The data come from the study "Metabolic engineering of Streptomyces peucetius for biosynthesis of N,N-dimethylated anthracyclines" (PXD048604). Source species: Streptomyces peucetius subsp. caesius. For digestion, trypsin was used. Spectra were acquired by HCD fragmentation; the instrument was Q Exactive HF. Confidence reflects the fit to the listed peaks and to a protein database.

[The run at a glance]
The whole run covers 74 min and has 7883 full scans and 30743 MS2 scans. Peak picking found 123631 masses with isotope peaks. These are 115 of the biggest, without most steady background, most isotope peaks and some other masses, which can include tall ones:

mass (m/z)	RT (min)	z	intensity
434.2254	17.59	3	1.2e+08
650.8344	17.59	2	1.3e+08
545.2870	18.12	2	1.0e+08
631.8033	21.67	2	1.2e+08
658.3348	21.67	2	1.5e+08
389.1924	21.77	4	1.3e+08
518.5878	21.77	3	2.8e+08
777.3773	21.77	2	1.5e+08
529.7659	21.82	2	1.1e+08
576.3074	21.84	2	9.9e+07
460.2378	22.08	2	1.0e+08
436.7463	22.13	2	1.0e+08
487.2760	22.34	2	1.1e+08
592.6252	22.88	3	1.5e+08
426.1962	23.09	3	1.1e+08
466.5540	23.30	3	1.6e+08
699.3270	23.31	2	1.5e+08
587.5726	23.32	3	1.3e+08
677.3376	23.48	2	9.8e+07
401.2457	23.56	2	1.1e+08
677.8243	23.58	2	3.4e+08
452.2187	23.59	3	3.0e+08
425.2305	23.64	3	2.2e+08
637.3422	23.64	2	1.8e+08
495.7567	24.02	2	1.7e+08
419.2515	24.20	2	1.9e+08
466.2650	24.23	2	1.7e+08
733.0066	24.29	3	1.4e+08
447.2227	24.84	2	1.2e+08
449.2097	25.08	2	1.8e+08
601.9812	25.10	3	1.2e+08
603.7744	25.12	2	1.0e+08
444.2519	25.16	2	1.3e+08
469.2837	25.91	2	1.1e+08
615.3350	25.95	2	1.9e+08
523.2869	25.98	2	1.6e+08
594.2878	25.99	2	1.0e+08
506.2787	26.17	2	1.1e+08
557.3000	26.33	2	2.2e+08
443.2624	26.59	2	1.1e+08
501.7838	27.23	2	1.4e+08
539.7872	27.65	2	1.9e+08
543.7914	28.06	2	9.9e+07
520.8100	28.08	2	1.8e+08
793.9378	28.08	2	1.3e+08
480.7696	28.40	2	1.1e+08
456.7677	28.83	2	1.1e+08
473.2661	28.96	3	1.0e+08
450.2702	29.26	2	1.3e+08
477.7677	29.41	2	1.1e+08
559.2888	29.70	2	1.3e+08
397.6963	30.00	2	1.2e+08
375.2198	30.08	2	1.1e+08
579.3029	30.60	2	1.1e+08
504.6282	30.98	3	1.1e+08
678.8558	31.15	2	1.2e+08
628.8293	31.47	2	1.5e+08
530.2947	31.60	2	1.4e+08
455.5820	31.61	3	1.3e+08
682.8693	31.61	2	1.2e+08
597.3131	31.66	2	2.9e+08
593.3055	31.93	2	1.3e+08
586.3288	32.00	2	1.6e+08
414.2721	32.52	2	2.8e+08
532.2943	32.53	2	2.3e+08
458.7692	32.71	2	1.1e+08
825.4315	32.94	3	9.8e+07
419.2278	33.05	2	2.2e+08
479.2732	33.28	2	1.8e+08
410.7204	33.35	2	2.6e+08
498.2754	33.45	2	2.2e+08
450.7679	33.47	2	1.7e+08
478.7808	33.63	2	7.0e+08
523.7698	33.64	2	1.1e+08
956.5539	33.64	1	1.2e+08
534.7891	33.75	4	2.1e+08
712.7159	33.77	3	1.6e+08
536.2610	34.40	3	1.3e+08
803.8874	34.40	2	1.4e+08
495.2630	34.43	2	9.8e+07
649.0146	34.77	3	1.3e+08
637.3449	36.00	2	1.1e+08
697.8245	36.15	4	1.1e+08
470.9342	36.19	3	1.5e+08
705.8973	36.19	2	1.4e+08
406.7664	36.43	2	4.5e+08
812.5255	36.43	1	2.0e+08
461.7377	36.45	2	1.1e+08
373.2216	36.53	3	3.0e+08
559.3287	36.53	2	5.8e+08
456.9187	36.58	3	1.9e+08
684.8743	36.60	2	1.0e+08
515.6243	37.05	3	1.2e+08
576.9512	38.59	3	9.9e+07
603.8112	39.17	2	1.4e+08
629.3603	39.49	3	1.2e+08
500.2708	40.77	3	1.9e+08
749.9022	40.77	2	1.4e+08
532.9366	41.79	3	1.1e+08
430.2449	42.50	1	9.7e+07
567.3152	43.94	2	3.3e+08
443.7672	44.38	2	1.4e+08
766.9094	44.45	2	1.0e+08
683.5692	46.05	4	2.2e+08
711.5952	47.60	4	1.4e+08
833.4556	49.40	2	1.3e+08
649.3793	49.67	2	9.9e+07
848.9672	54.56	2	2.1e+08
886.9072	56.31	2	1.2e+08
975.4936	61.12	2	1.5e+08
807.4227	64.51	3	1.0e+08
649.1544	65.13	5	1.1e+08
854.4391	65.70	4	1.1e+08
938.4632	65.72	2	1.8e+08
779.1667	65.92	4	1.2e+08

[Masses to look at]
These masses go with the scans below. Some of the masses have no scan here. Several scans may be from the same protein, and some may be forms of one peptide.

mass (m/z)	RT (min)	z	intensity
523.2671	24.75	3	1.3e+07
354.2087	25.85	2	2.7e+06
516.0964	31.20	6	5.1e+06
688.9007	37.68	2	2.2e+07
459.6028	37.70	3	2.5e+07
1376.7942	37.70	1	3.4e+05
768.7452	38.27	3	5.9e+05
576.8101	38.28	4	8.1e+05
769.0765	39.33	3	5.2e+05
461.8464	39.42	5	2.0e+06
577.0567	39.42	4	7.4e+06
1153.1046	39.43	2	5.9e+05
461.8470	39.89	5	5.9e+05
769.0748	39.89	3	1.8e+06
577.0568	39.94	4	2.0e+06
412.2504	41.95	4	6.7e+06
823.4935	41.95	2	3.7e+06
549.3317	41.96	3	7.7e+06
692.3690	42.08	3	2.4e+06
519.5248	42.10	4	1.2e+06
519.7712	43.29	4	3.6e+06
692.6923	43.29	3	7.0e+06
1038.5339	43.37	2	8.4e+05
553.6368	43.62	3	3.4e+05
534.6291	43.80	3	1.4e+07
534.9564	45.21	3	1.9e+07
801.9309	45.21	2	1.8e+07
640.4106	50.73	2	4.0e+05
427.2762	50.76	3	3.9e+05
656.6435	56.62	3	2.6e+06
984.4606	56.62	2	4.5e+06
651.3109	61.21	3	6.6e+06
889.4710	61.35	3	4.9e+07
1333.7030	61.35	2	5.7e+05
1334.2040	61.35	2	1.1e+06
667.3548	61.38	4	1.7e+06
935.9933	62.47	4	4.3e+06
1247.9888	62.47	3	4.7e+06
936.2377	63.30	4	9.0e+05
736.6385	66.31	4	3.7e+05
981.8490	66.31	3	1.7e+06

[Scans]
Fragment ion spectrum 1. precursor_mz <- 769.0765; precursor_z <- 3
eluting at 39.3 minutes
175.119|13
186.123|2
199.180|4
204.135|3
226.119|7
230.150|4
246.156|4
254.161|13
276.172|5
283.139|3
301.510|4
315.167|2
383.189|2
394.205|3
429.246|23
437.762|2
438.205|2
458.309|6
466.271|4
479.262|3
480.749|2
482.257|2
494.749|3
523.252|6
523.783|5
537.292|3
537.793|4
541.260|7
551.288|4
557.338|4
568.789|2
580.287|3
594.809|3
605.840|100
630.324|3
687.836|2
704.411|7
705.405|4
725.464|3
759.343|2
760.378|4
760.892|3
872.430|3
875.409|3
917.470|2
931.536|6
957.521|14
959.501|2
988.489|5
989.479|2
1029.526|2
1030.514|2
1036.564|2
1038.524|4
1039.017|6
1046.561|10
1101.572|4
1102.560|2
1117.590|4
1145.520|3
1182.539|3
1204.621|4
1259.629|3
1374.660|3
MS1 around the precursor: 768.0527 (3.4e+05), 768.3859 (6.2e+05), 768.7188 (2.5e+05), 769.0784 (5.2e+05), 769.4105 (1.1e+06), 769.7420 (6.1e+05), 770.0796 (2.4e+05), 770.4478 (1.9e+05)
Suggested sequence: TKGMERGDLLSAN[+0.9840]GGIFKPQGK 0.99
Protein: Malate dehydrogenase (mdh, A0ABY6IAB7)
Assigned peaks: y2-H2O (186.12); y2 (204.14); b2 (230.15); int(PQG) (283.14); y3-NH3 (315.17); y4 (429.25); y8 2+ (437.76); b8 2+ (438.21); y9 2+ (466.27); b9 2+ (494.75); y10 2+ (523.78); b10 2+ (551.29); y5 (557.34); b11 2+ (594.81); b12 2+ (630.32); b13 2+ (687.84); y6 (704.41); b7 (760.38); b8 (875.41); y9 (931.54); b9 (988.49); y10-NH3 (1029.53); y20 2+ (1038.52); y20 2+ 13C (1039.02); y10 (1046.56); b10 (1101.57); y21 2+ (1102.56); y11 (1117.59); y12 (1204.62); b12 (1259.63); b13 (1374.66)

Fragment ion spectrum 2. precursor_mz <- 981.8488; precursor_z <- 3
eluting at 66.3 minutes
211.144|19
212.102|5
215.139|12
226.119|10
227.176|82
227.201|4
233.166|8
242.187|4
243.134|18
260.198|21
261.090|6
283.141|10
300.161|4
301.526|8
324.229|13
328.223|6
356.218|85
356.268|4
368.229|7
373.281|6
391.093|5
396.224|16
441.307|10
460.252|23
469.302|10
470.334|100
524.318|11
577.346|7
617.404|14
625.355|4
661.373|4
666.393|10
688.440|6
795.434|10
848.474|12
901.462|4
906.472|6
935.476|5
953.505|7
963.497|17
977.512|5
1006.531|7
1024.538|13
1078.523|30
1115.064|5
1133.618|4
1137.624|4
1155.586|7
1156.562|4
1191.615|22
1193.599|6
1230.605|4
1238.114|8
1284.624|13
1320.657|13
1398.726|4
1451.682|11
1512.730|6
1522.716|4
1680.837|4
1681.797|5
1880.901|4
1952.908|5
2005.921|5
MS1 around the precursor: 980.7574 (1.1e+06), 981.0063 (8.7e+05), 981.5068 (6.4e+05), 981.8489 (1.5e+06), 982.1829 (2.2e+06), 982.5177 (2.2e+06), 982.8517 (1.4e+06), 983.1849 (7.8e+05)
Suggested sequence: LLEIPQGLKAAEGTAMELDDC[+57.0215]AFPLLK 0.99
Protein: Malate dehydrogenase (mdh, A0ABY6IAB7)
Assigned peaks: int(IP) (211.14); int(LE-CO) (215.14); int(PQ) (226.12); b2 (227.18); y2-H2O (242.19); int(LE) (243.13); y2 (260.20); int(ME) (261.09); int(PQG) (283.14); int(PLL) (324.23); a3 (328.22); b3 (356.22); y3 (373.28); int(DDC[+57.0215]) (391.09); int(IPQG) (396.22); a4 (441.31); b4 (469.30); y4 (470.33); int(PQGLK) (524.32); y5 (617.40); y6 (688.44); y7 (848.47); y8 (963.50); y9 (1078.52); y10 (1191.62); y23 2+ (1238.11); y11 (1320.66); y12 (1451.68); y13 (1522.72); y17 (1880.90)

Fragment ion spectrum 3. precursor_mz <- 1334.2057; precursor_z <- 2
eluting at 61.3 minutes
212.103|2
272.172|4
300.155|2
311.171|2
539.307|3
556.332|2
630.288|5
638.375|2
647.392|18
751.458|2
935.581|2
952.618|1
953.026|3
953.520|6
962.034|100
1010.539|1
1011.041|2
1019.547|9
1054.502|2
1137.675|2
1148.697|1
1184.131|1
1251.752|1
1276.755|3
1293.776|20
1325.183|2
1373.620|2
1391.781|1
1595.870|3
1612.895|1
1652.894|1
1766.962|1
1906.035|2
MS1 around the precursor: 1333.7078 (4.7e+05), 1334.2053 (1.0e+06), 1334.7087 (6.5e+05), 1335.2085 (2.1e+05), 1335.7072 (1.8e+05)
Suggested sequence: GIEITDDPNVGFDGANVALLVGARPR isolated at M+1 0.90
Protein: Malate dehydrogenase (mdh, A0ABY6IAB7)
Assigned peaks: int(PN) (212.10); y2 (272.17); b3 (300.16); int(PNV) (311.17); y5-NH3 (539.31); y5 (556.33); int(PNVGFD) (630.29); y6-NH3 (638.38); y13 2+ (647.39); y7-NH3 (751.46); y9-NH3 (935.58); y19-H2O 2+ (953.03); y19-NH3 2+ (953.52); y19 2+ (962.03); y20-H2O 2+ (1010.54); y20-NH3 2+ (1011.04); y20 2+ (1019.55); b10 (1054.50); y11-NH3 (1148.70); y23 2+ (1184.13); y13-NH3 (1276.76); y13 (1293.78); precursor-NH3 2+ (1325.18); b13 (1373.62); y14-NH3 (1391.78); y16-NH3 (1595.87); y16 (1612.90); y19-NH3 (1906.04)

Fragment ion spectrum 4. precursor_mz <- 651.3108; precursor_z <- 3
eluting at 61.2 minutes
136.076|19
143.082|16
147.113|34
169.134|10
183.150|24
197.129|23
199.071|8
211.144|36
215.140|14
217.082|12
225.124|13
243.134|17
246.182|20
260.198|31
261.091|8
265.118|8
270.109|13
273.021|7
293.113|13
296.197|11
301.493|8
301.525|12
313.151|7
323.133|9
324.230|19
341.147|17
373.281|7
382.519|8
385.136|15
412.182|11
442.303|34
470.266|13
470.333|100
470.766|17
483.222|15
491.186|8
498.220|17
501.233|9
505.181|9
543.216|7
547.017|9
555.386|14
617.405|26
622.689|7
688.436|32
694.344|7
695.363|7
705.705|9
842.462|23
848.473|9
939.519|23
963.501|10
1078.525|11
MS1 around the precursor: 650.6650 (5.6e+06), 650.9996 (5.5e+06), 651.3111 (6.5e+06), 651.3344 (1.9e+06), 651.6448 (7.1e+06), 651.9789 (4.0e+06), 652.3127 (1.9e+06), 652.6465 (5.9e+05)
Compared with scan 2, this peptide measures about 991.61 Da lighter. Recurring here: that scan's y2, y3, y4, y5, y6, y7, y8 and y9.
Suggested sequence: AAEGTAMELDDC[+57.0215]AFPLLK 0.99
Protein: Malate dehydrogenase (mdh, A0ABY6IAB7)
Assigned peaks: b2 (143.08); y1 (147.11); y2 (260.20); int(PLL) (324.23); y3 (373.28); b5-H2O (412.18); y4 (470.33); b6-H2O (483.22); b6 (501.23); y5 (617.41); y6 (688.44); y7 (848.47); y8 (963.50); y9 (1078.53)
Probably co-isolated: ELLSEYEFPGDDLPVVK/3 at m/z 650.67, with b2 (243.13); y2 (246.18); y4 (442.30); y5 (555.39); y8 (842.46); y9 (939.52)

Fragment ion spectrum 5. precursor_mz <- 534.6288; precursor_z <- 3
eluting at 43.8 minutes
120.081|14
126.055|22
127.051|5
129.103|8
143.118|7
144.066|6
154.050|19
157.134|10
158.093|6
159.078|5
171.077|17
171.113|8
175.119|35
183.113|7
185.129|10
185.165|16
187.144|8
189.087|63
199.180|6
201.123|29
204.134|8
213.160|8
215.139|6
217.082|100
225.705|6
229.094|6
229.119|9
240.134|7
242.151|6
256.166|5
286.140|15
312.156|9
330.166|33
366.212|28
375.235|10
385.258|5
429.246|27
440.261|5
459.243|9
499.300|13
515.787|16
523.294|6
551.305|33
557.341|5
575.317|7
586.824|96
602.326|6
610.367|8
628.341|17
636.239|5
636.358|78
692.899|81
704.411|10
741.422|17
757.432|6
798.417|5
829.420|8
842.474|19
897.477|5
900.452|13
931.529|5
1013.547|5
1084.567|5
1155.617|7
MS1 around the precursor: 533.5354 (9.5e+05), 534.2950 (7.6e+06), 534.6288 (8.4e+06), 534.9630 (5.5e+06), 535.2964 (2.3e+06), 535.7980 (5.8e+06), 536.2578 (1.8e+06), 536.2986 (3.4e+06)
Relative to scan 1, this peptide measures about 703.34 Da lighter. Shared peaks include scan 1's y2, y4, y5, y6 and y9.
Suggested sequence: GDLLSANGGIFKPQGK 0.90; or SELVAALADRAEVTR isolated at M+1 0.05
Protein: Malate dehydrogenase (mdh, A0ABY6IAB7)
Assigned peaks (first sequence): imm(F) (120.08); y1-H2O (129.10); y2 (204.13); b3 (286.14); y4 (429.25); y10 2+ (523.29); y5 (557.34); y12 2+ (602.33); y6 (704.41); y9 (931.53); b12-H2O (1155.62)

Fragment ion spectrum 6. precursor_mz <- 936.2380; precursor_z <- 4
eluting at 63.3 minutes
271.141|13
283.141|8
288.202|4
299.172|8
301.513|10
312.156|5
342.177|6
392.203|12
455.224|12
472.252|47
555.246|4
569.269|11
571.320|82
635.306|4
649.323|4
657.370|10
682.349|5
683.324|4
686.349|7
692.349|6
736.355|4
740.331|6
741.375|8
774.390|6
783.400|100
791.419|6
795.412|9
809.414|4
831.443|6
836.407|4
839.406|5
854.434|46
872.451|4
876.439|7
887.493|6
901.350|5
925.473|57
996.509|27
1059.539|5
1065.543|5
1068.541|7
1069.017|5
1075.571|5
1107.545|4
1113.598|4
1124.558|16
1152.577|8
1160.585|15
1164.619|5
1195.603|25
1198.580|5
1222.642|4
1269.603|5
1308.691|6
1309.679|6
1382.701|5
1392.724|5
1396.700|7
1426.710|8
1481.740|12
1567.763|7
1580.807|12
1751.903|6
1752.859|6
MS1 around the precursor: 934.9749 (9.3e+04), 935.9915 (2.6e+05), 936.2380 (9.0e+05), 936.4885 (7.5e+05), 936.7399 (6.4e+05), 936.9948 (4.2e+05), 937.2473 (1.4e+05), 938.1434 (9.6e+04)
Suggested sequence: AINDN[+0.9840]AADDIRVLVVGNPANTNALIAQAAAPDVPAER isolated at M+1 0.80; or AIN[+0.9840]DNAADDIRVLVVGNPANTNALIAQAAAPDVPAER isolated at M+1 0.10
Protein: Malate dehydrogenase (mdh, A0ABY6IAB7)
Assigned peaks (first sequence): int(VGN) (271.14); int(NPA) (283.14); b3 (299.17); int(PDV) (312.16); int(AQAA) (342.18); y7 2+ (392.20); y4-NH3 (455.22); y4 (472.25); int(PANTNA) (569.27); y5 (571.32); b12 2+ (635.31); b13-NH3 2+ (683.32); y6 (686.35); b14 2+ (741.38); y7 (783.40); y16-NH3 2+ (795.41); y8 (854.43); b17 2+ (876.44); b9 (901.35); y9 (925.47); y10 (996.51); b21-NH3 2+ (1059.54); y11-NH3 (1107.55); y11 (1124.56); b23 2+ (1160.59); y12 (1195.60); b12 (1269.60); y13 (1308.69); b13 (1382.70); b14 (1481.74); b15 (1580.81); b17 (1751.90)

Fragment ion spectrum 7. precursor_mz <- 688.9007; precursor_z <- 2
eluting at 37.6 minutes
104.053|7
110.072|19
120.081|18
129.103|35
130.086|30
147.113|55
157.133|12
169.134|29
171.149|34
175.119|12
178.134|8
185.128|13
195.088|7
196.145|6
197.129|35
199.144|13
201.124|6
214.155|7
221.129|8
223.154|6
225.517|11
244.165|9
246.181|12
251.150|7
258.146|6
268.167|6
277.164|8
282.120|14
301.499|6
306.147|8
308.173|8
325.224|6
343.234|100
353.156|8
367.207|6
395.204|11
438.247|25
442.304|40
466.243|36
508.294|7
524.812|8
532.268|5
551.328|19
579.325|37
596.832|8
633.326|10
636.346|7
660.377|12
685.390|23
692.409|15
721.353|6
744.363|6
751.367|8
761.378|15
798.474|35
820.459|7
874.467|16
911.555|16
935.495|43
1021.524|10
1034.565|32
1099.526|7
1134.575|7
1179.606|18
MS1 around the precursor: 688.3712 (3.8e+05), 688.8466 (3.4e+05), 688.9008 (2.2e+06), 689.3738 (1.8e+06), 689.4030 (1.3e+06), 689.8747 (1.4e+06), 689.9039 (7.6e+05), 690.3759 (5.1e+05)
Suggested sequence: IASGHLLGADVPVK 0.99
Protein: Malate dehydrogenase (mdh, A0ABY6IAB7)
Assigned peaks: imm(H) (110.07); y1-H2O (129.10); y1-NH3 (130.09); y1 (147.11); a2 (157.13); int(VP-CO) (169.13); b2 (185.13); int(GH) (195.09); int(VP) (197.13); int(HL-CO) (223.15); a3 (244.17); y2 (246.18); int(HL) (251.15); int(SGH) (282.12); int(GHL) (308.17); y3-H2O (325.22); y3 (343.23); int(ASGH) (353.16); int(SGHL) (395.20); a5 (438.25); y4 (442.30); b5 (466.24); y10 2+ (524.81); a6 (551.33); b6 (579.33); y7 (685.39); b7 (692.41); y8 (798.47); y9 (911.56); b10 (935.50); b11 (1034.57)
Probably co-isolated: VVSAFLQTSNSPK/2 at m/z 689.38, with b2 (199.14); y7 (761.38); y8 (874.47); b11 (1134.58); y11 (1179.61)

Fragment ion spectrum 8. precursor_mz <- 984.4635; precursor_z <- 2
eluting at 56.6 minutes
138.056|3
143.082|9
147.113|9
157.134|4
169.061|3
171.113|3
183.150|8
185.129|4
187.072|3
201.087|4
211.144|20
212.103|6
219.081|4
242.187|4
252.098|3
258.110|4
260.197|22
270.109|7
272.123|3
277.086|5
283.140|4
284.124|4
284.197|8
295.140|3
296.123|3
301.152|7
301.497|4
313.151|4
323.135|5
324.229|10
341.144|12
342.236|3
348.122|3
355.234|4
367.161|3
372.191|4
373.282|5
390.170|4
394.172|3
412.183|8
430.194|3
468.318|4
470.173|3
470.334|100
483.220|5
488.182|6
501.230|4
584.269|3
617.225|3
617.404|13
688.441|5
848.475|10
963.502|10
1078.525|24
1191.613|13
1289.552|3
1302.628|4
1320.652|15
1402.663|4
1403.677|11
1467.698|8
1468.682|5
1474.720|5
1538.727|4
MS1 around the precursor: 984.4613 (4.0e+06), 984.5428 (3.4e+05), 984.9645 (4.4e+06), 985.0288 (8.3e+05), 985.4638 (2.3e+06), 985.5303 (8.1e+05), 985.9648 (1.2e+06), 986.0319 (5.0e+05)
Compared with scan 4, this peptide measures about 16.00 Da heavier. The peaks in common include scan 4's y2, y3, y4, y5, y6, y7, y8 and y9.
Suggested sequence: AAEGTAM[+15.9949]ELDDC[+57.0215]AFPLLK 0.99
Protein: Malate dehydrogenase (mdh, A0ABY6IAB7)
Assigned peaks: b2 (143.08); y1 (147.11); int(EG-H2O) (169.06); int(PL-CO) (183.15); int(EG) (187.07); int(AE) (201.09); int(PL) (211.14); int(AM[+15.9949]) (219.08); y2-H2O (242.19); int(AEG) (258.11); y2 (260.20); b3 (272.12); int(M[+15.9949]E) (277.09); int(PLL) (324.23); int(AM[+15.9949]E) (348.12); y3 (373.28); int(M[+15.9949]EL) (390.17); b5-H2O (412.18); b5 (430.19); y4 (470.33); b6-H2O (483.22); b6 (501.23); b7-CH4SO (584.27); y5 (617.40); y6 (688.44); y7 (848.48); y8 (963.50); y9 (1078.53); y10 (1191.61); y11 (1320.65); y12 (1467.70); y13-CH4SO (1474.72); y13 (1538.73)

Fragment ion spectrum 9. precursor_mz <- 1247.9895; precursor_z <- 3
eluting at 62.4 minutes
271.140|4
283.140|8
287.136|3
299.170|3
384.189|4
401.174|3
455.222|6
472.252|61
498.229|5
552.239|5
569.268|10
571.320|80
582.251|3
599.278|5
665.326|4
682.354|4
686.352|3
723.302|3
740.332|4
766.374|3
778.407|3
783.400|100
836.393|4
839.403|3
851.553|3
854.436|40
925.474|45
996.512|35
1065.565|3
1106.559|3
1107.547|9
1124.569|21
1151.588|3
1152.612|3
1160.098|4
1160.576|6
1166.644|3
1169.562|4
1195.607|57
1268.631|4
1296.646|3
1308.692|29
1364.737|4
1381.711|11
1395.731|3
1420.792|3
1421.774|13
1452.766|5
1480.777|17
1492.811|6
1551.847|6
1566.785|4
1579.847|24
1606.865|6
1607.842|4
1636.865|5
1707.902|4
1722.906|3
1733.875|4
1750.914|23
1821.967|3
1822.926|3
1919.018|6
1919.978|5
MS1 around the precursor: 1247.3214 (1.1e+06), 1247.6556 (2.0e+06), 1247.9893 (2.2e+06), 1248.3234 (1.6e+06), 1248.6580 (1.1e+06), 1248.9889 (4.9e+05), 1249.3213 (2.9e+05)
Suggested sequence: AINDNAADDIRVLVVGNPANTNALIAQAAAPDVPAER isolated at M+2 0.95
Protein: Malate dehydrogenase (mdh, A0ABY6IAB7)
Assigned peaks: int(VGN) (271.14); int(NPA) (283.14); y2-NH3 (287.14); b3 (299.17); int(PANT) (384.19); y4-NH3 (455.22); y4 (472.25); int(PANTN) (498.23); int(PANTNA) (569.27); y5 (571.32); b6-NH3 (582.25); b6 (599.28); b13-H2O 2+ (682.35); y6 (686.35); y7-NH3 (766.37); y7 (783.40); y8 (854.44); y9 (925.47); y10 (996.51); y11-H2O (1106.56); y11-NH3 (1107.55); y11 (1124.57); b23 2+ (1160.10); b11 (1169.56); y12 (1195.61); b12 (1268.63); y13 (1308.69); b13 (1381.71); y28 2+ (1420.79); y14 (1421.77); b14 (1480.78); y15 (1492.81); a15 (1551.85); b15 (1579.85); y16 (1606.87); b16 (1636.87); y17 (1707.90); a17 (1722.91); b17-NH3 (1733.88); b17 (1750.91)

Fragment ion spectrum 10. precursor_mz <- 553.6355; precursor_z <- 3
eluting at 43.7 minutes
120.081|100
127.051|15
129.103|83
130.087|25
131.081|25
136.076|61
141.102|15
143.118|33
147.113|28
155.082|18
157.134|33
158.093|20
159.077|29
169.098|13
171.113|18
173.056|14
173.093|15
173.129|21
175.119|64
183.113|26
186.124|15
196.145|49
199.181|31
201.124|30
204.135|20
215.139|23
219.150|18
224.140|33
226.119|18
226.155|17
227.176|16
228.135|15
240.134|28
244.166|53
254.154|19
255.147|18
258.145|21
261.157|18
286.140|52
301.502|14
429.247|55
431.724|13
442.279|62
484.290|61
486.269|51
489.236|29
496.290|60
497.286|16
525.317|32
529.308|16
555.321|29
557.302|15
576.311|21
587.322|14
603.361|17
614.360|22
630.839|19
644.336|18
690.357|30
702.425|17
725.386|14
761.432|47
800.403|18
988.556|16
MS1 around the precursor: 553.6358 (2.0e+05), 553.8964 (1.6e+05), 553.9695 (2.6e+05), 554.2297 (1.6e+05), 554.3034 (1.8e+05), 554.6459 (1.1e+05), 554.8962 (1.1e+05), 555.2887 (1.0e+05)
Against scan 5, this peptide measures about 57.02 Da heavier. The peaks in common include scan 5's b3, y2 and y4. Moved by the same mass, divided by the ion's charge: scan 5's y5 to 614.36, y6 to 761.43, y9 to 988.56, y12 2+ to 630.84.
Suggested sequence: GDLLSANGGIFK[+57.0215]PQGK 0.70; or another sequence or form 0.30
Protein: Malate dehydrogenase (mdh, A0ABY6IAB7), if the peptide is right
Assigned peaks: imm(F) (120.08); y1-H2O (129.10); y1-NH3 (130.09); y1 (147.11); b2 (173.06); y2-H2O (186.12); y2 (204.14); int(GGI) (228.14); a3 (258.15); b3 (286.14); y4 (429.25); y9-NH3 2+ (486.27); y11 2+ (587.32); y5 (614.36); y12 2+ (630.84); y6 (761.43); y9 (988.56)

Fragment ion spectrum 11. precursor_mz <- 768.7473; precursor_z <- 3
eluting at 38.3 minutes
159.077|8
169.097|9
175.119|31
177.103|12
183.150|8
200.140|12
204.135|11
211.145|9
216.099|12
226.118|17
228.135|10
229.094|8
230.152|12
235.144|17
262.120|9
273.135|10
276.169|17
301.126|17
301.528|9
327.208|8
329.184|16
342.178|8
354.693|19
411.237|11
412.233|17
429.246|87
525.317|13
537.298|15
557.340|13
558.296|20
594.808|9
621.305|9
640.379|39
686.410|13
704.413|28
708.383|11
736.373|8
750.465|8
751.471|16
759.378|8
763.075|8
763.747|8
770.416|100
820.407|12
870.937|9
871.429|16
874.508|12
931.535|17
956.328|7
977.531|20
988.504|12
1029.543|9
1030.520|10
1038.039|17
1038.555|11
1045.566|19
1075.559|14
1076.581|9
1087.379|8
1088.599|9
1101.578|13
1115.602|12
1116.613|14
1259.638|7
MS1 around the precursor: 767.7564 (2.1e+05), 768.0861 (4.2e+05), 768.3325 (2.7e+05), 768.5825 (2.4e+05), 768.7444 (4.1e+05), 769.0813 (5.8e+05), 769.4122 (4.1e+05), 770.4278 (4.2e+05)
Compared with scan 1, this peptide measures about 0.99 Da lighter. Recurring here: scan 1's b10, b11 2+, b12, y2, y4, y5, y6 and y9. Shifted by that mass, divided by the ion's charge: that scan's y10 to 1045.57, y11 to 1116.61, y20 2+ to 1038.04.
Suggested sequence: TKGMERGDLLSANGGIFKPQGK 0.99
Protein: Malate dehydrogenase (mdh, A0ABY6IAB7)
Assigned peaks: y2 (204.14); int(GGI) (228.14); int(NGG) (229.09); b2 (230.15); int(NGGI) (342.18); y4-H2O (411.24); y4 (429.25); y5 (557.34); b11 2+ (594.81); y6 (704.41); precursor-NH3 3+ (763.08); y8 (874.51); y9 (931.54); b9 (988.50); y20-NH3 2+ (1029.54); y20 2+ (1038.04); y10 (1045.57); b10 (1101.58); y11 (1116.61); b12 (1259.64)

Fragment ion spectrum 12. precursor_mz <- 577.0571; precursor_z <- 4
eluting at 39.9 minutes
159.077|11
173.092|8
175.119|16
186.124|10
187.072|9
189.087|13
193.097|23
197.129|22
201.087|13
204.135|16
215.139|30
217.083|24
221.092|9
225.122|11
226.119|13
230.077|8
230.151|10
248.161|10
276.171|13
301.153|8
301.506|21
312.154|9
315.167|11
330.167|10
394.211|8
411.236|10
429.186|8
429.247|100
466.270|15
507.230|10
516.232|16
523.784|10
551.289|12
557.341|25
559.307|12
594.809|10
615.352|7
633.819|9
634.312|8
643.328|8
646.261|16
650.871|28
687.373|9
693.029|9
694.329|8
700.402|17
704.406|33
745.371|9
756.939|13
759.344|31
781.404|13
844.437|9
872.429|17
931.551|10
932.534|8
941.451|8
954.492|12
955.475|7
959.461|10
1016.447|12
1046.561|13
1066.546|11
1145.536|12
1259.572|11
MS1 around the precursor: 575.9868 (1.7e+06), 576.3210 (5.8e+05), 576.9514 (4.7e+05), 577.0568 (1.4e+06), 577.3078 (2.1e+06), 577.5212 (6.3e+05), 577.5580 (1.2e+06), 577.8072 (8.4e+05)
The same neutral mass as scan 1, in a different charge state. Recurring here: that scan's y2, y4, y5, y6, y9, y9 2+, y10 and y10 2+.
Suggested sequence: TKGMERGDLLSAN[+0.9840]GGIFKPQGK 0.90
Protein: Malate dehydrogenase (mdh, A0ABY6IAB7)
Assigned peaks: y2-H2O (186.12); y2 (204.14); int(N[+0.9840]GG) (230.08); b2 (230.15); y3-NH3 (315.17); b9 3+ (330.17); y4-H2O (411.24); y4 (429.25); y9 2+ (466.27); y10 2+ (523.78); b10 2+ (551.29); y5 (557.34); y11 2+ (559.31); b11 2+ (594.81); y6-NH3 (687.37); y6 (704.41); y9 (931.55); y10 (1046.56)

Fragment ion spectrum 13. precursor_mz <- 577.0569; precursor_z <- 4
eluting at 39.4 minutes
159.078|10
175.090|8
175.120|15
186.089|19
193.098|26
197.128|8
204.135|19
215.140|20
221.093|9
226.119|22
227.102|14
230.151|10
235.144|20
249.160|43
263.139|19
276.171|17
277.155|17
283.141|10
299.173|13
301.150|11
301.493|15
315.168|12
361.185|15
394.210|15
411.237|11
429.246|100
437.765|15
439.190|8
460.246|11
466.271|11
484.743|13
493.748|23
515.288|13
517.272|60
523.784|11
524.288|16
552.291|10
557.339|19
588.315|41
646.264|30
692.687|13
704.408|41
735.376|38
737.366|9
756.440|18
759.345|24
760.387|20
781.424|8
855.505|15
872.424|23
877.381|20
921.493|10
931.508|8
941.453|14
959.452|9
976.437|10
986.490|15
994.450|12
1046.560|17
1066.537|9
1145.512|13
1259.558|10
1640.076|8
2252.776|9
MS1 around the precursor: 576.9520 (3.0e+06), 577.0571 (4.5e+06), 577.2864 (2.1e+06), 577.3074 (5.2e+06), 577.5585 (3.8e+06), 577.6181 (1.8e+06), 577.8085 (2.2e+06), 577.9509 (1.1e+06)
The same precursor as scan 12. Shared peaks include that scan's b2, y2, y4, y5, y6, y9 2+, y10 and y10 2+.
Suggested sequence: TKGMERGDLLSAN[+0.9840]GGIFKPQGK 0.90
Protein: Malate dehydrogenase (mdh, A0ABY6IAB7)
Assigned peaks: y2 (204.14); b2 (230.15); int(PQG) (283.14); y3-NH3 (315.17); y4-H2O (411.24); y4 (429.25); y8 2+ (437.77); y9 2+ (466.27); y10 2+ (523.78); y5 (557.34); y20 3+ (692.69); y6 (704.41); y21 3+ (735.38); b7 (760.39); y10 (1046.56)

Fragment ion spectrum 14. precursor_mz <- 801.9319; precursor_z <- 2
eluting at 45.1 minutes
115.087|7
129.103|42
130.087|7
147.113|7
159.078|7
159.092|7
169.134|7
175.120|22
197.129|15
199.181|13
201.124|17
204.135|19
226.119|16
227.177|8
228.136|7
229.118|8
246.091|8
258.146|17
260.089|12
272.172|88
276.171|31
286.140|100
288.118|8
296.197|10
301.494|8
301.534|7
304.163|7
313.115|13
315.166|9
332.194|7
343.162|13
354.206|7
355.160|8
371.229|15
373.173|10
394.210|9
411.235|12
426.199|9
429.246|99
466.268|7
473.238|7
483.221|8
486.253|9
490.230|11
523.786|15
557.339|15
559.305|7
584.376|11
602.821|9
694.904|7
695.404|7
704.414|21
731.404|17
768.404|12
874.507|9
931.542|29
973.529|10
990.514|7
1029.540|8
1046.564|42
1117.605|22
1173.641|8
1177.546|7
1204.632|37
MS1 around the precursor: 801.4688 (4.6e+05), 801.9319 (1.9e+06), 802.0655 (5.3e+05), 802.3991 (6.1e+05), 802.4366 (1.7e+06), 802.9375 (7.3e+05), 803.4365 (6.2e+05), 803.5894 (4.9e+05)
Against scan 5, this peptide measures about 0.98 Da heavier. The peaks in common include scan 5's b3, y2, y4, y5, y6 and y9. Shifted by that mass, divided by the ion's charge: that scan's y10 2+ to 523.79, y12 2+ to 602.82.
Suggested sequence: GDLLSAN[+0.9840]GGIFKPQGK 0.99
Protein: Malate dehydrogenase (mdh, A0ABY6IAB7)
Assigned peaks: y1-H2O (129.10); y1-NH3 (130.09); y1 (147.11); int(SA) (159.08); int(LL-CO) (199.18); int(LS) (201.12); y2 (204.14); int(PQ) (226.12); int(LL) (227.18); int(GGI) (228.14); int(DL) (229.12); a3 (258.15); int(FK) (276.17); b3 (286.14); y3-NH3 (315.17); y3 (332.19); int(N[+0.9840]GGI) (343.16); y4-H2O (411.24); y4 (429.25); y9 2+ (466.27); b5 (486.25); y10 2+ (523.79); y5 (557.34); y11 2+ (559.31); y12 2+ (602.82); y6 (704.41); y8 (874.51); y9 (931.54); y10-NH3 (1029.54); y10 (1046.56); y11 (1117.61); y12 (1204.63)

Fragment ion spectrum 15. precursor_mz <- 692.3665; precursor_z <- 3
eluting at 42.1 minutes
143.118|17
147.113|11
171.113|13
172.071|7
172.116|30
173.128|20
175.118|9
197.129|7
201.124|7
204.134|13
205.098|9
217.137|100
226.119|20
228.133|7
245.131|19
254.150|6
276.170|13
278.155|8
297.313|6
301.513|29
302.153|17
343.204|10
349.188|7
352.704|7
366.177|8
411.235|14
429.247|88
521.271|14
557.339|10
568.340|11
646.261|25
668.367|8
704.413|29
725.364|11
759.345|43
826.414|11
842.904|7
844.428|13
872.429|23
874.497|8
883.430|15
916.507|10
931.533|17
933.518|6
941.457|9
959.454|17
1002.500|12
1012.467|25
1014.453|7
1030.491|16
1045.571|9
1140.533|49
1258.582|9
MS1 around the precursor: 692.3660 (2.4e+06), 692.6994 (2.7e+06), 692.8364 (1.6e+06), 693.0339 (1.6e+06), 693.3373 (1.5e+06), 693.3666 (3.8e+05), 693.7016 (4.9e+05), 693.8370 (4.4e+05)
Compared with scan 11, this peptide measures about 229.14 Da lighter. Recurring here: scan 11's y2, y4, y5, y6, y9 and y10. Moved by the same mass: that scan's b9 to 759.35 (b7 here), b10 to 872.43 (b8 here), b12 to 1030.49 (b10 here).
Suggested sequence: GMERGDLLSANGGIFKPQGK 0.99
Protein: Malate dehydrogenase (mdh, A0ABY6IAB7)
Assigned peaks: y1 (147.11); y2 (204.13); int(GGI) (228.13); y6 2+ (352.70); y4-H2O (411.24); y4 (429.25); y5 (557.34); b6 (646.26); y6 (704.41); b7 (759.35); a8 (844.43); b8 (872.43); y9 (931.53); b9-H2O (941.46); b9 (959.45); a10 (1002.50); b10 (1030.49); y10 (1045.57); b13 (1258.58)
Probably co-isolated: MIGAEGTGFATAMK/2 at m/z 692.84, with b2 (245.13); y2 (278.16); b3 (302.15); y3 (349.19); y5 (521.27); y7 (725.36); y8 (826.41); y9 (883.43); y12 (1140.53)

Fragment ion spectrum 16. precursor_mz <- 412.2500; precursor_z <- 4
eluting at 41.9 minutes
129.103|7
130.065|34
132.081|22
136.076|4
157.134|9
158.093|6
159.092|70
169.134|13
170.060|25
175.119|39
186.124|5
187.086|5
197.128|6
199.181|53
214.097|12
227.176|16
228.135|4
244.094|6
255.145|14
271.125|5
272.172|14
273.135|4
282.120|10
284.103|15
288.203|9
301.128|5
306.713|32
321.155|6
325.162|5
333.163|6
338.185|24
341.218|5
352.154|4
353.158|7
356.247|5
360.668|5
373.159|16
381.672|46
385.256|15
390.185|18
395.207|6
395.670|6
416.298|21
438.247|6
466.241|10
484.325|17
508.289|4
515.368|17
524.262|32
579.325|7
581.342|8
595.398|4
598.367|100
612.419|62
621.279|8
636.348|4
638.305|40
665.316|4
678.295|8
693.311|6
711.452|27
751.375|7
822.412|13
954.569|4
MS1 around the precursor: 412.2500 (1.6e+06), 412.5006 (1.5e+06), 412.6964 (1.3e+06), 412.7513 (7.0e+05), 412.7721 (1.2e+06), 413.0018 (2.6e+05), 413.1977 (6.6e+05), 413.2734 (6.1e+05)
Compared with scan 7, this peptide measures about 269.18 Da heavier. Shared peaks include scan 7's b5 and b6. Moved by the same mass: that scan's y1 to 416.30 (y3 here), y2 to 515.37 (y4 here), y3 to 612.42 (y5 here), y7 to 954.57 (y9 here).
Suggested sequence: IASGHLLGADVPVKLR 0.99
Protein: Malate dehydrogenase (mdh, A0ABY6IAB7)
Assigned peaks: a2 (157.13); y1-NH3 (158.09); y1 (175.12); int(GAD) (244.09); int(SGH) (282.12); y2 (288.20); y5 2+ (306.71); int(ASGH) (353.16); y6 2+ (356.25); int(SGHL) (395.21); y3 (416.30); a5 (438.25); b5 (466.24); y4 (515.37); b6 (579.33); y5-NH3 (595.40); y5 (612.42); y9 (954.57)
Probably co-isolated: ILNVLPR/2 at m/z 412.77, with b2 (227.18); y2 (272.17); b3 (341.22); y3 (385.26); y4 (484.33); y5 (598.37); y6 (711.45)

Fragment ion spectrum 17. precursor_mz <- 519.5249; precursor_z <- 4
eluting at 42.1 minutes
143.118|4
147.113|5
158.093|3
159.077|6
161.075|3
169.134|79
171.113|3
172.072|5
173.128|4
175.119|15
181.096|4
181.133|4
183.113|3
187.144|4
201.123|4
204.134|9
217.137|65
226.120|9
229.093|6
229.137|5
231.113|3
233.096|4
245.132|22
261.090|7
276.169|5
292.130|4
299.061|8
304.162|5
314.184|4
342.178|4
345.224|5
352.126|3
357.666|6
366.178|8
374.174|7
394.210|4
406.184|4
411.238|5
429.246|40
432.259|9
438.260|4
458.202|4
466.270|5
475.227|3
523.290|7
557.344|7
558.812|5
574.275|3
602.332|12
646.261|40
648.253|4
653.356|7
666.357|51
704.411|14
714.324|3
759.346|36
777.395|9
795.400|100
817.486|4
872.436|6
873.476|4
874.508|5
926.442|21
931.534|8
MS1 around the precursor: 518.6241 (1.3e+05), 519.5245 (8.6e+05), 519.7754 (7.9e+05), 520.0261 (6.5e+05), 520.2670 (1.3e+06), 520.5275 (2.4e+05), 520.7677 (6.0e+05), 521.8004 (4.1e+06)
The same neutral mass as scan 15, at another charge and at about the same time. Shared peaks include scan 15's b7, b8, y1, y2, y4, y5, y6 and y9.
Suggested sequence: GMERGDLLSANGGIFKPQGK 0.99
Protein: Malate dehydrogenase (mdh, A0ABY6IAB7)
Assigned peaks: y1 (147.11); a2 (161.08); y2 (204.13); b4-NH3 2+ (229.09); y3-H2O (314.18); int(NGGI) (342.18); y4-H2O (411.24); y4 (429.25); int(ERGD) (458.20); y9 2+ (466.27); y10 2+ (523.29); y5 (557.34); y11 2+ (558.81); y12 2+ (602.33); b6 (646.26); y6 (704.41); b7 (759.35); y7 (817.49); b8 (872.44); y8 (874.51); y9 (931.53)

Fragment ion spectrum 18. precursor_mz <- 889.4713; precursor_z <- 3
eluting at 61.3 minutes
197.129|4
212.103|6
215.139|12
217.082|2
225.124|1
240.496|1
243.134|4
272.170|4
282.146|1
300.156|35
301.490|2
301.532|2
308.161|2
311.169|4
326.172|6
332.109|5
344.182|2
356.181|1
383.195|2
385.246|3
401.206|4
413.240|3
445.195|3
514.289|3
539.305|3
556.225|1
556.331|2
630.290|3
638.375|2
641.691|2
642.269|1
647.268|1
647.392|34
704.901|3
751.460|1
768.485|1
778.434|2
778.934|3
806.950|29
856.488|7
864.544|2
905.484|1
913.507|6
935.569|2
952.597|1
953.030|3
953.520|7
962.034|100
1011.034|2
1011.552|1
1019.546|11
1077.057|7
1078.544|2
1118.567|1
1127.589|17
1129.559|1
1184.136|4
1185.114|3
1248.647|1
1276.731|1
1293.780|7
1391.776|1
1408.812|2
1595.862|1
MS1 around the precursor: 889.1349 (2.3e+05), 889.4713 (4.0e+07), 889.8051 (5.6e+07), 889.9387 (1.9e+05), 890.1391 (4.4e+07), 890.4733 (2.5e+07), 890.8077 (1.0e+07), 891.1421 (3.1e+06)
Suggested sequence: GIEITDDPNVGFDGANVALLVGARPR 0.99
Protein: Malate dehydrogenase (mdh, A0ABY6IAB7)
Assigned peaks: int(IT-H2O) (197.13); int(PN) (212.10); int(IT) (215.14); int(TD) (217.08); int(IE-H2O) (225.12); int(IE) (243.13); y2 (272.17); b3-H2O (282.15); b3 (300.16); int(PNV) (311.17); int(EIT-H2O) (326.17); int(TDD) (332.11); int(EIT) (344.18); a4 (385.25); b4 (413.24); int(ITDD) (445.20); b5 (514.29); y5-NH3 (539.31); y5 (556.33); int(PNVGFD) (630.29); y6-NH3 (638.38); y13 2+ (647.39); y14 2+ (704.90); y7-NH3 (751.46); y7 (768.49); y15 2+ (778.43); y15 2+ 13C (778.93); y16 2+ (806.95); y17 2+ (856.49); y8-NH3 (864.54); y18 2+ (913.51); y9-NH3 (935.57); y9 (952.60); y19-H2O 2+ (953.03); y19-NH3 2+ (953.52); y19 2+ (962.03); y20-NH3 2+ (1011.03); y20 2+ (1019.55); y21 2+ (1077.06); y22-H2O 2+ (1118.57); y22 2+ (1127.59); y23 2+ (1184.14); y24 2+ (1248.65); y13-NH3 (1276.73); y13 (1293.78); y14-NH3 (1391.78); y14 (1408.81); y16-NH3 (1595.86)

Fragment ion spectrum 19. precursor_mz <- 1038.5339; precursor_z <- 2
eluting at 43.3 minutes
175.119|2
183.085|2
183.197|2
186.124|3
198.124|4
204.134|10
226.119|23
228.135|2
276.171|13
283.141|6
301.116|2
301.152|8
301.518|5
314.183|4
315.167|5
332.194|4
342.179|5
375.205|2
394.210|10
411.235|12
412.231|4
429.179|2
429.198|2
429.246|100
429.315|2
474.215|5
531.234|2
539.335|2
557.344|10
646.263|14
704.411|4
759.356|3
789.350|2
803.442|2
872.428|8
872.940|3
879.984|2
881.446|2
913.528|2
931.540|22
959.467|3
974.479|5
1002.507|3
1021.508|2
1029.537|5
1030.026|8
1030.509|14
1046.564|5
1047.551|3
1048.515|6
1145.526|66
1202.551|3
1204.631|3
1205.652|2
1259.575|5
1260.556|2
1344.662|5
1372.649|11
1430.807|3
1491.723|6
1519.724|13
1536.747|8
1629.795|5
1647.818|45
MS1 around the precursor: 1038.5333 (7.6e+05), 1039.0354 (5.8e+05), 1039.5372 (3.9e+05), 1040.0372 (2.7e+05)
Compared with scan 15, this peptide measures about 0.98 Da heavier. The peaks in common include scan 15's b8, b9, b10, y2, y4, y5, y6 and y9. Moved by the same mass: scan 15's b13 to 1259.58, y10 to 1046.56.
Suggested sequence: GMERGDLLSAN[+0.9840]GGIFKPQGK 0.99
Protein: Malate dehydrogenase (mdh, A0ABY6IAB7)
Assigned peaks: y2-H2O (186.12); int(PQ-CO) (198.12); y2 (204.13); int(PQ) (226.12); int(GGI) (228.14); int(FK) (276.17); int(PQG) (283.14); int(AN[+0.9840]GG) (301.12); y3-H2O (314.18); y3-NH3 (315.17); y3 (332.19); int(GGIF) (375.21); y4-H2O (411.24); y4 (429.25); b4 (474.22); b5 (531.23); y5 (557.34); b6 (646.26); y6 (704.41); b7 (759.36); b8 (872.43); b17 2+ (872.94); y17 2+ (879.98); y9 (931.54); b9 (959.47); a10 (1002.51); precursor-H2O 2+ (1029.54); precursor-NH3 2+ (1030.03); b10 (1030.51); y10 (1046.56); b11 (1145.53); b12 (1202.55); y12 (1204.63); b13 (1259.58); a14 (1344.66); b14 (1372.65); y14 (1430.81); a15 (1491.72); b15 (1519.72); b16-H2O (1629.80); b16 (1647.82)

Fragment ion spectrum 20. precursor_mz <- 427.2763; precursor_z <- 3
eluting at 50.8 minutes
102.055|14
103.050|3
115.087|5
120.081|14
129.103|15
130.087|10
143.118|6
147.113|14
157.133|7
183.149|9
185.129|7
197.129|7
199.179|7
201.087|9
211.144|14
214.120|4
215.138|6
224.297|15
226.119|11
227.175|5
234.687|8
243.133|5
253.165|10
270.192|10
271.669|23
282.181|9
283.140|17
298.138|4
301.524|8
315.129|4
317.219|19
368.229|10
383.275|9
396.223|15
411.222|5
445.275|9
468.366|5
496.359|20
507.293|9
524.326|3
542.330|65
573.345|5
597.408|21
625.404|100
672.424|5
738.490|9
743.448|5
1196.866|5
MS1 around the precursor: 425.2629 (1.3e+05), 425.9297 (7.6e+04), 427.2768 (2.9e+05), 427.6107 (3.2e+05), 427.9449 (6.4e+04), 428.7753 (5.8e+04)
Suggested sequence: LRLLEIPQGLK 0.99
Protein: Malate dehydrogenase (mdh, A0ABY6IAB7)
Assigned peaks: imm(E) (102.06); y1-H2O (129.10); y1-NH3 (130.09); y1 (147.11); int(IP-CO) (183.15); int(LL-CO) (199.18); int(IP) (211.14); int(LE-CO) (215.14); int(PQ) (226.12); int(LL) (227.18); int(LE) (243.13); b2-NH3 (253.17); b2 (270.19); y5 2+ (271.67); int(PQG) (283.14); y3 (317.22); b3 (383.28); int(IPQG) (396.22); y4 (445.28); a4 (468.37); b4 (496.36); y5 (542.33); a5 (597.41); b5 (625.40); b6 (738.49)

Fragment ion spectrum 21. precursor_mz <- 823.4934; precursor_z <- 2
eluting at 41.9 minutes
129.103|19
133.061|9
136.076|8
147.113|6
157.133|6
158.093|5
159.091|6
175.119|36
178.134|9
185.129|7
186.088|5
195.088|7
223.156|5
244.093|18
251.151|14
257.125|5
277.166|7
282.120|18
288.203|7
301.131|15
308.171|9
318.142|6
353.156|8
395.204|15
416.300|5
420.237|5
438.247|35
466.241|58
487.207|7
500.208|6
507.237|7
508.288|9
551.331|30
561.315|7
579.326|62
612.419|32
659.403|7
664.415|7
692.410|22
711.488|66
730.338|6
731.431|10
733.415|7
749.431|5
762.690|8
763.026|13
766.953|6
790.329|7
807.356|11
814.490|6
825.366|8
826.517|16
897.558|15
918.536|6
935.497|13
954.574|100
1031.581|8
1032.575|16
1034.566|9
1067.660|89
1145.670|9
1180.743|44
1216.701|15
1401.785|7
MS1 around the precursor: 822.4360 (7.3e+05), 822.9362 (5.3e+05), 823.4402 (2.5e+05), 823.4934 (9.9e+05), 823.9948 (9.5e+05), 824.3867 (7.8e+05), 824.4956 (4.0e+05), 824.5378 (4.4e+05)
The same neutral mass as scan 16, in a different charge state and at about the same time. The peaks in common include scan 16's b5, b6, y1, y2, y3, y5 and y9.
Suggested sequence: IASGHLLGADVPVKLR 0.99
Protein: Malate dehydrogenase (mdh, A0ABY6IAB7)
Assigned peaks: a2 (157.13); y1-NH3 (158.09); y1 (175.12); b2 (185.13); int(GH) (195.09); int(HL-CO) (223.16); int(GAD) (244.09); int(HL) (251.15); int(SGH) (282.12); y2 (288.20); int(GHL) (308.17); int(ASGH) (353.16); int(SGHL) (395.20); y3 (416.30); a5 (438.25); b5 (466.24); a6 (551.33); b6-H2O (561.32); b6 (579.33); y5 (612.42); y12 2+ (659.40); a7 (664.42); b7 (692.41); y6 (711.49); y14 2+ (731.43); b8 (749.43); y15 2+ (766.95); precursor-H2O 2+ (814.49); y7 (826.52); y8 (897.56); b10 (935.50); y9 (954.57); b11 (1034.57); y10 (1067.66); y11 (1180.74)

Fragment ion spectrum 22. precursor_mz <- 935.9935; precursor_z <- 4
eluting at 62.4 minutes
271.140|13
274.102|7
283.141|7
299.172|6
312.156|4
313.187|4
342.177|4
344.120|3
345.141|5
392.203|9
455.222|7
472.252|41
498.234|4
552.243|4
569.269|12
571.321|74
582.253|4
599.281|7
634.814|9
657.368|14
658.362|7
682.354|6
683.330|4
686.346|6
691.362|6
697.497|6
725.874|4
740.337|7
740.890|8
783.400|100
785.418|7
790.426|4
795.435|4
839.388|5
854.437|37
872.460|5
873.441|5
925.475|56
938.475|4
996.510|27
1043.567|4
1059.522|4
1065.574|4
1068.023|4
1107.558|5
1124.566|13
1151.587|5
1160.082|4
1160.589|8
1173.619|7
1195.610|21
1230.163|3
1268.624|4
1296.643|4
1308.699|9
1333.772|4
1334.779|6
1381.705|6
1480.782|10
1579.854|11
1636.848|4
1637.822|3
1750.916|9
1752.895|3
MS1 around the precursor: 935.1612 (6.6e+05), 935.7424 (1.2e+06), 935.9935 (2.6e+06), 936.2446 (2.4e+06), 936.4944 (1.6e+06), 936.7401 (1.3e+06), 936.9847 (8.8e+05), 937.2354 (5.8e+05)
Suggested sequence: AINDNAADDIRVLVVGNPANTNALIAQAAAPDVPAER isolated at M+1 0.95
Protein: Malate dehydrogenase (mdh, A0ABY6IAB7)
Assigned peaks: int(VGN) (271.14); int(NPA) (283.14); b3 (299.17); int(PDV) (312.16); int(IAQ) (313.19); int(AQAA) (342.18); int(NDN) (344.12); y7 2+ (392.20); y4-NH3 (455.22); y4 (472.25); int(PANTN) (498.23); int(PANTNA) (569.27); y5 (571.32); b6-NH3 (582.25); b6 (599.28); b12 2+ (634.81); b13-H2O 2+ (682.35); y6 (686.35); b13 2+ (691.36); b14 2+ (740.89); y7 (783.40); b15 2+ (790.43); y8 (854.44); y9 (925.48); y19-NH3 2+ (938.48); y10 (996.51); y11-NH3 (1107.56); y11 (1124.57); b23-NH3 2+ (1151.59); b23 2+ (1160.08); b23 2+ 13C (1160.59); y12 (1195.61); b12 (1268.62); y13 (1308.70); b13 (1381.71); b14 (1480.78); b15 (1579.85); b16 (1636.85); b17 (1750.92)

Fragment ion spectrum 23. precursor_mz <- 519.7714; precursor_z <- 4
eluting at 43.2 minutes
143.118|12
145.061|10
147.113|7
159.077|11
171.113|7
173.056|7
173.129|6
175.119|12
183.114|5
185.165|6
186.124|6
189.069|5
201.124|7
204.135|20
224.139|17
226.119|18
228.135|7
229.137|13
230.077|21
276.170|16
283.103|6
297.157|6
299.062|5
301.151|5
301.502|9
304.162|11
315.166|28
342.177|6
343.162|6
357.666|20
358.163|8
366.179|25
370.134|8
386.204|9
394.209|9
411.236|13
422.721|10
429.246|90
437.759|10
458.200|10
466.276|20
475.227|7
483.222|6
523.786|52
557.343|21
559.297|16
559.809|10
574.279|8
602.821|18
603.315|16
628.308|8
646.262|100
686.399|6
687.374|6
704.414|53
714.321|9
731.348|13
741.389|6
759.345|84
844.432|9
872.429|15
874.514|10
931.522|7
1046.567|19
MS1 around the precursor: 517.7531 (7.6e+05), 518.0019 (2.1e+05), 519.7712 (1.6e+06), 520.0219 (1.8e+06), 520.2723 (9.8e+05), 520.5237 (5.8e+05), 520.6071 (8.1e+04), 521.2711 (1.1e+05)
Same neutral mass as scan 19, in a different charge state and at about the same time. Recurring here: that scan's b6, b7, b8, y2, y4, y5, y6 and y10.
Suggested sequence: GMERGDLLSAN[+0.9840]GGIFKPQGK 0.99
Protein: Malate dehydrogenase (mdh, A0ABY6IAB7)
Assigned peaks: int(GI-CO) (143.12); int(GD-CO) (145.06); y1 (147.11); int(SA) (159.08); int(GI) (171.11); int(GD) (173.06); int(LS-CO) (173.13); int(LS-H2O) (183.11); y2-H2O (186.12); b2 (189.07); int(LS) (201.12); y2 (204.14); int(PQ) (226.12); int(GGI) (228.14); int(N[+0.9840]GG) (230.08); int(FK) (276.17); y3-NH3 (315.17); int(N[+0.9840]GGI) (343.16); y4-H2O (411.24); y4 (429.25); y8 2+ (437.76); int(ERGD) (458.20); y9 2+ (466.28); y10 2+ (523.79); y5 (557.34); y11 2+ (559.30); y12 2+ (602.82); b6 (646.26); y6 (704.41); a7 (731.35); b7 (759.35); a8 (844.43); b8 (872.43); y8 (874.51); y10 (1046.57)

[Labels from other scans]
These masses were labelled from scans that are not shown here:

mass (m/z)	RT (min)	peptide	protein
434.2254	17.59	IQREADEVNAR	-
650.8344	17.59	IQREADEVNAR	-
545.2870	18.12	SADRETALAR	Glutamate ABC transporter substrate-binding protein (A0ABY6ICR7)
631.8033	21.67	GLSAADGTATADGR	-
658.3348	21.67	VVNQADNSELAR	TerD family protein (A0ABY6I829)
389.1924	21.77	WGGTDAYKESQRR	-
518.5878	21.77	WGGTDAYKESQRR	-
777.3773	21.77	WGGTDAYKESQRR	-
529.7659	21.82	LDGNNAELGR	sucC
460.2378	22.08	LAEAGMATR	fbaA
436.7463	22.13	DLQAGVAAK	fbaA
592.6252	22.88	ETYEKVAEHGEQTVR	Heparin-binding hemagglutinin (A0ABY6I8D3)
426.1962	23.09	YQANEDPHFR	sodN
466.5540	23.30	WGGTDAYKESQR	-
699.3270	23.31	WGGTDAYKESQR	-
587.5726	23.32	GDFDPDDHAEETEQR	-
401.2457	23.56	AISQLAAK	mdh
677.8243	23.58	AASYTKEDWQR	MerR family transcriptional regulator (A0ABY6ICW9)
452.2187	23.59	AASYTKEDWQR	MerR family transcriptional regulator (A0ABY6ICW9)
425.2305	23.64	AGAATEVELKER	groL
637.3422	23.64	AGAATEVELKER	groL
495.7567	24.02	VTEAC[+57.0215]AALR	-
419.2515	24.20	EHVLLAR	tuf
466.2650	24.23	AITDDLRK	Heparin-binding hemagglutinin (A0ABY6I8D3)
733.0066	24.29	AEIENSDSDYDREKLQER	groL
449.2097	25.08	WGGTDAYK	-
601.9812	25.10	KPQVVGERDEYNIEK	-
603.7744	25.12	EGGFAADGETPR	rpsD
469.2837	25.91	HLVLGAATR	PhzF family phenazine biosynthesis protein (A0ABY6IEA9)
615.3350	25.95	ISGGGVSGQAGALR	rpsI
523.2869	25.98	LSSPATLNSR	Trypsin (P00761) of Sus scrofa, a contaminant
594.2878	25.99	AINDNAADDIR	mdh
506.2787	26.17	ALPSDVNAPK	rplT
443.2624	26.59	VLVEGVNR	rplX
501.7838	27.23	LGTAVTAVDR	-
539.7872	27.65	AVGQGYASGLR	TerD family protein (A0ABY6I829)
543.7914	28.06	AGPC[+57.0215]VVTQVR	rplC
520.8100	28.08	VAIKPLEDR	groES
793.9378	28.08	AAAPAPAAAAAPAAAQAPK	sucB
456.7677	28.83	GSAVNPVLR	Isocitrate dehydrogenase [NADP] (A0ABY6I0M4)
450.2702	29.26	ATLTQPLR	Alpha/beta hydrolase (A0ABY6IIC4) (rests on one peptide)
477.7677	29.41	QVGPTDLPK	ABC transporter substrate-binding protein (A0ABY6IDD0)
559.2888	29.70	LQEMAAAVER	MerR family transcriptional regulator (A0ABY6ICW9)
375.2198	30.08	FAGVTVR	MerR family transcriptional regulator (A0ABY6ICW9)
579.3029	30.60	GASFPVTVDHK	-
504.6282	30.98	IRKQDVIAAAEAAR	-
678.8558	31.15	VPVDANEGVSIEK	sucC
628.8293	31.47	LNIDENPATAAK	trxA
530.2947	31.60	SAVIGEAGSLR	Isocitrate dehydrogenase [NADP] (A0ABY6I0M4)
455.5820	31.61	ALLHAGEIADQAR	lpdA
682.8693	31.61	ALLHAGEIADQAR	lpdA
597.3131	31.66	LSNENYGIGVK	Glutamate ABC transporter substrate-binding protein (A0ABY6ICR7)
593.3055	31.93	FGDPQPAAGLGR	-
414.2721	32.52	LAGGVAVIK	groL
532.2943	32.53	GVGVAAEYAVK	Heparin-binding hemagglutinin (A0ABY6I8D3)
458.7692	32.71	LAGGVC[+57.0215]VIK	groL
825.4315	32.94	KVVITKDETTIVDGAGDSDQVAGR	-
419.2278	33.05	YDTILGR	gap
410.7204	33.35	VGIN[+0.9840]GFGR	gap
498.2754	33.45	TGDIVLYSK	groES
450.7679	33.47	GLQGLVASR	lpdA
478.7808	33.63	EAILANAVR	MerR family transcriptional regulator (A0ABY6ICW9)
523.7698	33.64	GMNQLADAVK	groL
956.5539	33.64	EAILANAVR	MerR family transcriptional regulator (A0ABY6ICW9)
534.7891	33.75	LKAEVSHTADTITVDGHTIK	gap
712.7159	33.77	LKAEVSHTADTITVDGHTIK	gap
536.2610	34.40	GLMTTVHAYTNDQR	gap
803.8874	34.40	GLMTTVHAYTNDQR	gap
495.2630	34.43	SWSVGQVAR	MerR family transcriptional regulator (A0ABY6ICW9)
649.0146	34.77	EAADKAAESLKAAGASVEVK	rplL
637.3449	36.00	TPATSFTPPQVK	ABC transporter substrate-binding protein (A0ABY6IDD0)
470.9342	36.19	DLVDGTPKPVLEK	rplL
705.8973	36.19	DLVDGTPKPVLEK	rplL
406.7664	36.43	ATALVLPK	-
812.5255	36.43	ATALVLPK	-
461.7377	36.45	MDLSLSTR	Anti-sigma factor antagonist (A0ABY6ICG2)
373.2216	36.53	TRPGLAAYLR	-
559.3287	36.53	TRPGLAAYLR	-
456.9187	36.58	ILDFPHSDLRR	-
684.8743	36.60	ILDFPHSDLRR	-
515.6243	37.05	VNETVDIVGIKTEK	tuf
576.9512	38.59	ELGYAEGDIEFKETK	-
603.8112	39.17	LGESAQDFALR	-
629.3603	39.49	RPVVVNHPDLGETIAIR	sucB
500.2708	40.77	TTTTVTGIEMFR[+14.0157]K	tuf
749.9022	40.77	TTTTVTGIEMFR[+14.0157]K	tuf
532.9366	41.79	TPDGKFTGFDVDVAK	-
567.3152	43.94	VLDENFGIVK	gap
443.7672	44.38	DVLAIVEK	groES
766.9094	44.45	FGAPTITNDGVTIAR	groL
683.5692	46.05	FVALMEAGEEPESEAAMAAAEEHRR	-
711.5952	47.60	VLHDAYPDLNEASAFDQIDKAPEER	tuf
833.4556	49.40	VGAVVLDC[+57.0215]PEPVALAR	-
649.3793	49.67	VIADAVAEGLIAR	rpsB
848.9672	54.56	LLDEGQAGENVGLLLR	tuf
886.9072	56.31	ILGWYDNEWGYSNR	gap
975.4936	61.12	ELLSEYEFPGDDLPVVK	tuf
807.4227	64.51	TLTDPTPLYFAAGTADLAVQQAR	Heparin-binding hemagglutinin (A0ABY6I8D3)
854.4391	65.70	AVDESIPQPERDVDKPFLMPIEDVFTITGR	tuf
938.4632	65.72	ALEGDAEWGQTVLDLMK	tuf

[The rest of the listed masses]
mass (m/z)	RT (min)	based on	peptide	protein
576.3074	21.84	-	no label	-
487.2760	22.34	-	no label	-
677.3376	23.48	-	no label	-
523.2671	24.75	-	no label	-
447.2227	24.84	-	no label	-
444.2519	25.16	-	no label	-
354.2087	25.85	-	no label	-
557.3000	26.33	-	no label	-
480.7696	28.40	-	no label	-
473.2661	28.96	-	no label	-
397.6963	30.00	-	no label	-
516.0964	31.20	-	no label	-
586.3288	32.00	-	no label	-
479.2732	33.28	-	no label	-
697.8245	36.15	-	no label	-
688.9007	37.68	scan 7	IASGHLLGADVPVK	mdh
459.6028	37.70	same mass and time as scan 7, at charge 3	IASGHLLGADVPVK	mdh
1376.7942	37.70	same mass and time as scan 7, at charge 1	IASGHLLGADVPVK	mdh
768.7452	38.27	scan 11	TKGMERGDLLSANGGIFKPQGK	mdh
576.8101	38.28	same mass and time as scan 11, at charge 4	TKGMERGDLLSANGGIFKPQGK	mdh
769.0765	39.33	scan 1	TKGMERGDLLSAN[+0.9840]GGIFKPQGK	mdh
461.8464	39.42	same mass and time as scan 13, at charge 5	TKGMERGDLLSAN[+0.9840]GGIFKPQGK	mdh
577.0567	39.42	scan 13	TKGMERGDLLSAN[+0.9840]GGIFKPQGK	mdh
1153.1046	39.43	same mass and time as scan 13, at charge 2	TKGMERGDLLSAN[+0.9840]GGIFKPQGK	mdh
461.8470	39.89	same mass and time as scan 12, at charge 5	TKGMERGDLLSAN[+0.9840]GGIFKPQGK	mdh
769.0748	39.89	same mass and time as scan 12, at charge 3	TKGMERGDLLSAN[+0.9840]GGIFKPQGK	mdh
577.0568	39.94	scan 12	TKGMERGDLLSAN[+0.9840]GGIFKPQGK	mdh
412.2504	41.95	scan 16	IASGHLLGADVPVKLR	mdh
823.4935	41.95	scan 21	IASGHLLGADVPVKLR	mdh
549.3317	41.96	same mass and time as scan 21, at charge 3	IASGHLLGADVPVKLR	mdh
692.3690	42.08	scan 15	GMERGDLLSANGGIFKPQGK	mdh
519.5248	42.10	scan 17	GMERGDLLSANGGIFKPQGK	mdh
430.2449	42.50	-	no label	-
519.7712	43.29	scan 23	GMERGDLLSAN[+0.9840]GGIFKPQGK	mdh
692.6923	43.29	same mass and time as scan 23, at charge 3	GMERGDLLSAN[+0.9840]GGIFKPQGK	mdh
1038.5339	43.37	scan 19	GMERGDLLSAN[+0.9840]GGIFKPQGK	mdh
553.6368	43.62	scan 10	GDLLSANGGIFK[+57.0215]PQGK (uncertain)	mdh, if the peptide is right
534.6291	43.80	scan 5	GDLLSANGGIFKPQGK	mdh
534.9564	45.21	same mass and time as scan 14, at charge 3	GDLLSAN[+0.9840]GGIFKPQGK	mdh
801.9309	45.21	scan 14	GDLLSAN[+0.9840]GGIFKPQGK	mdh
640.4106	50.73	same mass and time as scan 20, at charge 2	LRLLEIPQGLK	mdh
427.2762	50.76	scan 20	LRLLEIPQGLK	mdh
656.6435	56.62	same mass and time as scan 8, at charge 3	AAEGTAM[+15.9949]ELDDC[+57.0215]AFPLLK	mdh
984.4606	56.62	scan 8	AAEGTAM[+15.9949]ELDDC[+57.0215]AFPLLK	mdh
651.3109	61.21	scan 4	AAEGTAMELDDC[+57.0215]AFPLLK	mdh
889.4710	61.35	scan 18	GIEITDDPNVGFDGANVALLVGARPR	mdh
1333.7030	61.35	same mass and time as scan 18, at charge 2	GIEITDDPNVGFDGANVALLVGARPR	mdh
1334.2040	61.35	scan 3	GIEITDDPNVGFDGANVALLVGARPR isolated at M+1	mdh
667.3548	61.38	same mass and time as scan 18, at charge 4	GIEITDDPNVGFDGANVALLVGARPR	mdh
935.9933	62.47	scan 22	AINDNAADDIRVLVVGNPANTNALIAQAAAPDVPAER isolated at M+1	mdh
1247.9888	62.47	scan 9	AINDNAADDIRVLVVGNPANTNALIAQAAAPDVPAER isolated at M+2	mdh
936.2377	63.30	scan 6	AINDN[+0.9840]AADDIRVLVVGNPANTNALIAQAAAPDVPAER isolated at M+1 (uncertain)	mdh
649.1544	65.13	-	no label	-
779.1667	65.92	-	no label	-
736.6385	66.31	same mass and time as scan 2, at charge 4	LLEIPQGLKAAEGTAMELDDC[+57.0215]AFPLLK	mdh
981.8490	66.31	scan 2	LLEIPQGLKAAEGTAMELDDC[+57.0215]AFPLLK	mdh

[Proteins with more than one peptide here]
- Scans 1, 2, 3, 4, 5, 6, 7, 8, 9, 11, 12, 13, 14, 15, 16, 17, 18, 19, 20, 21, 22 and 23: 10 peptides of Malate dehydrogenase (mdh, A0ABY6IAB7). These scans cover residues 25-152 of its 329 residues. Scan 10 may belong here too.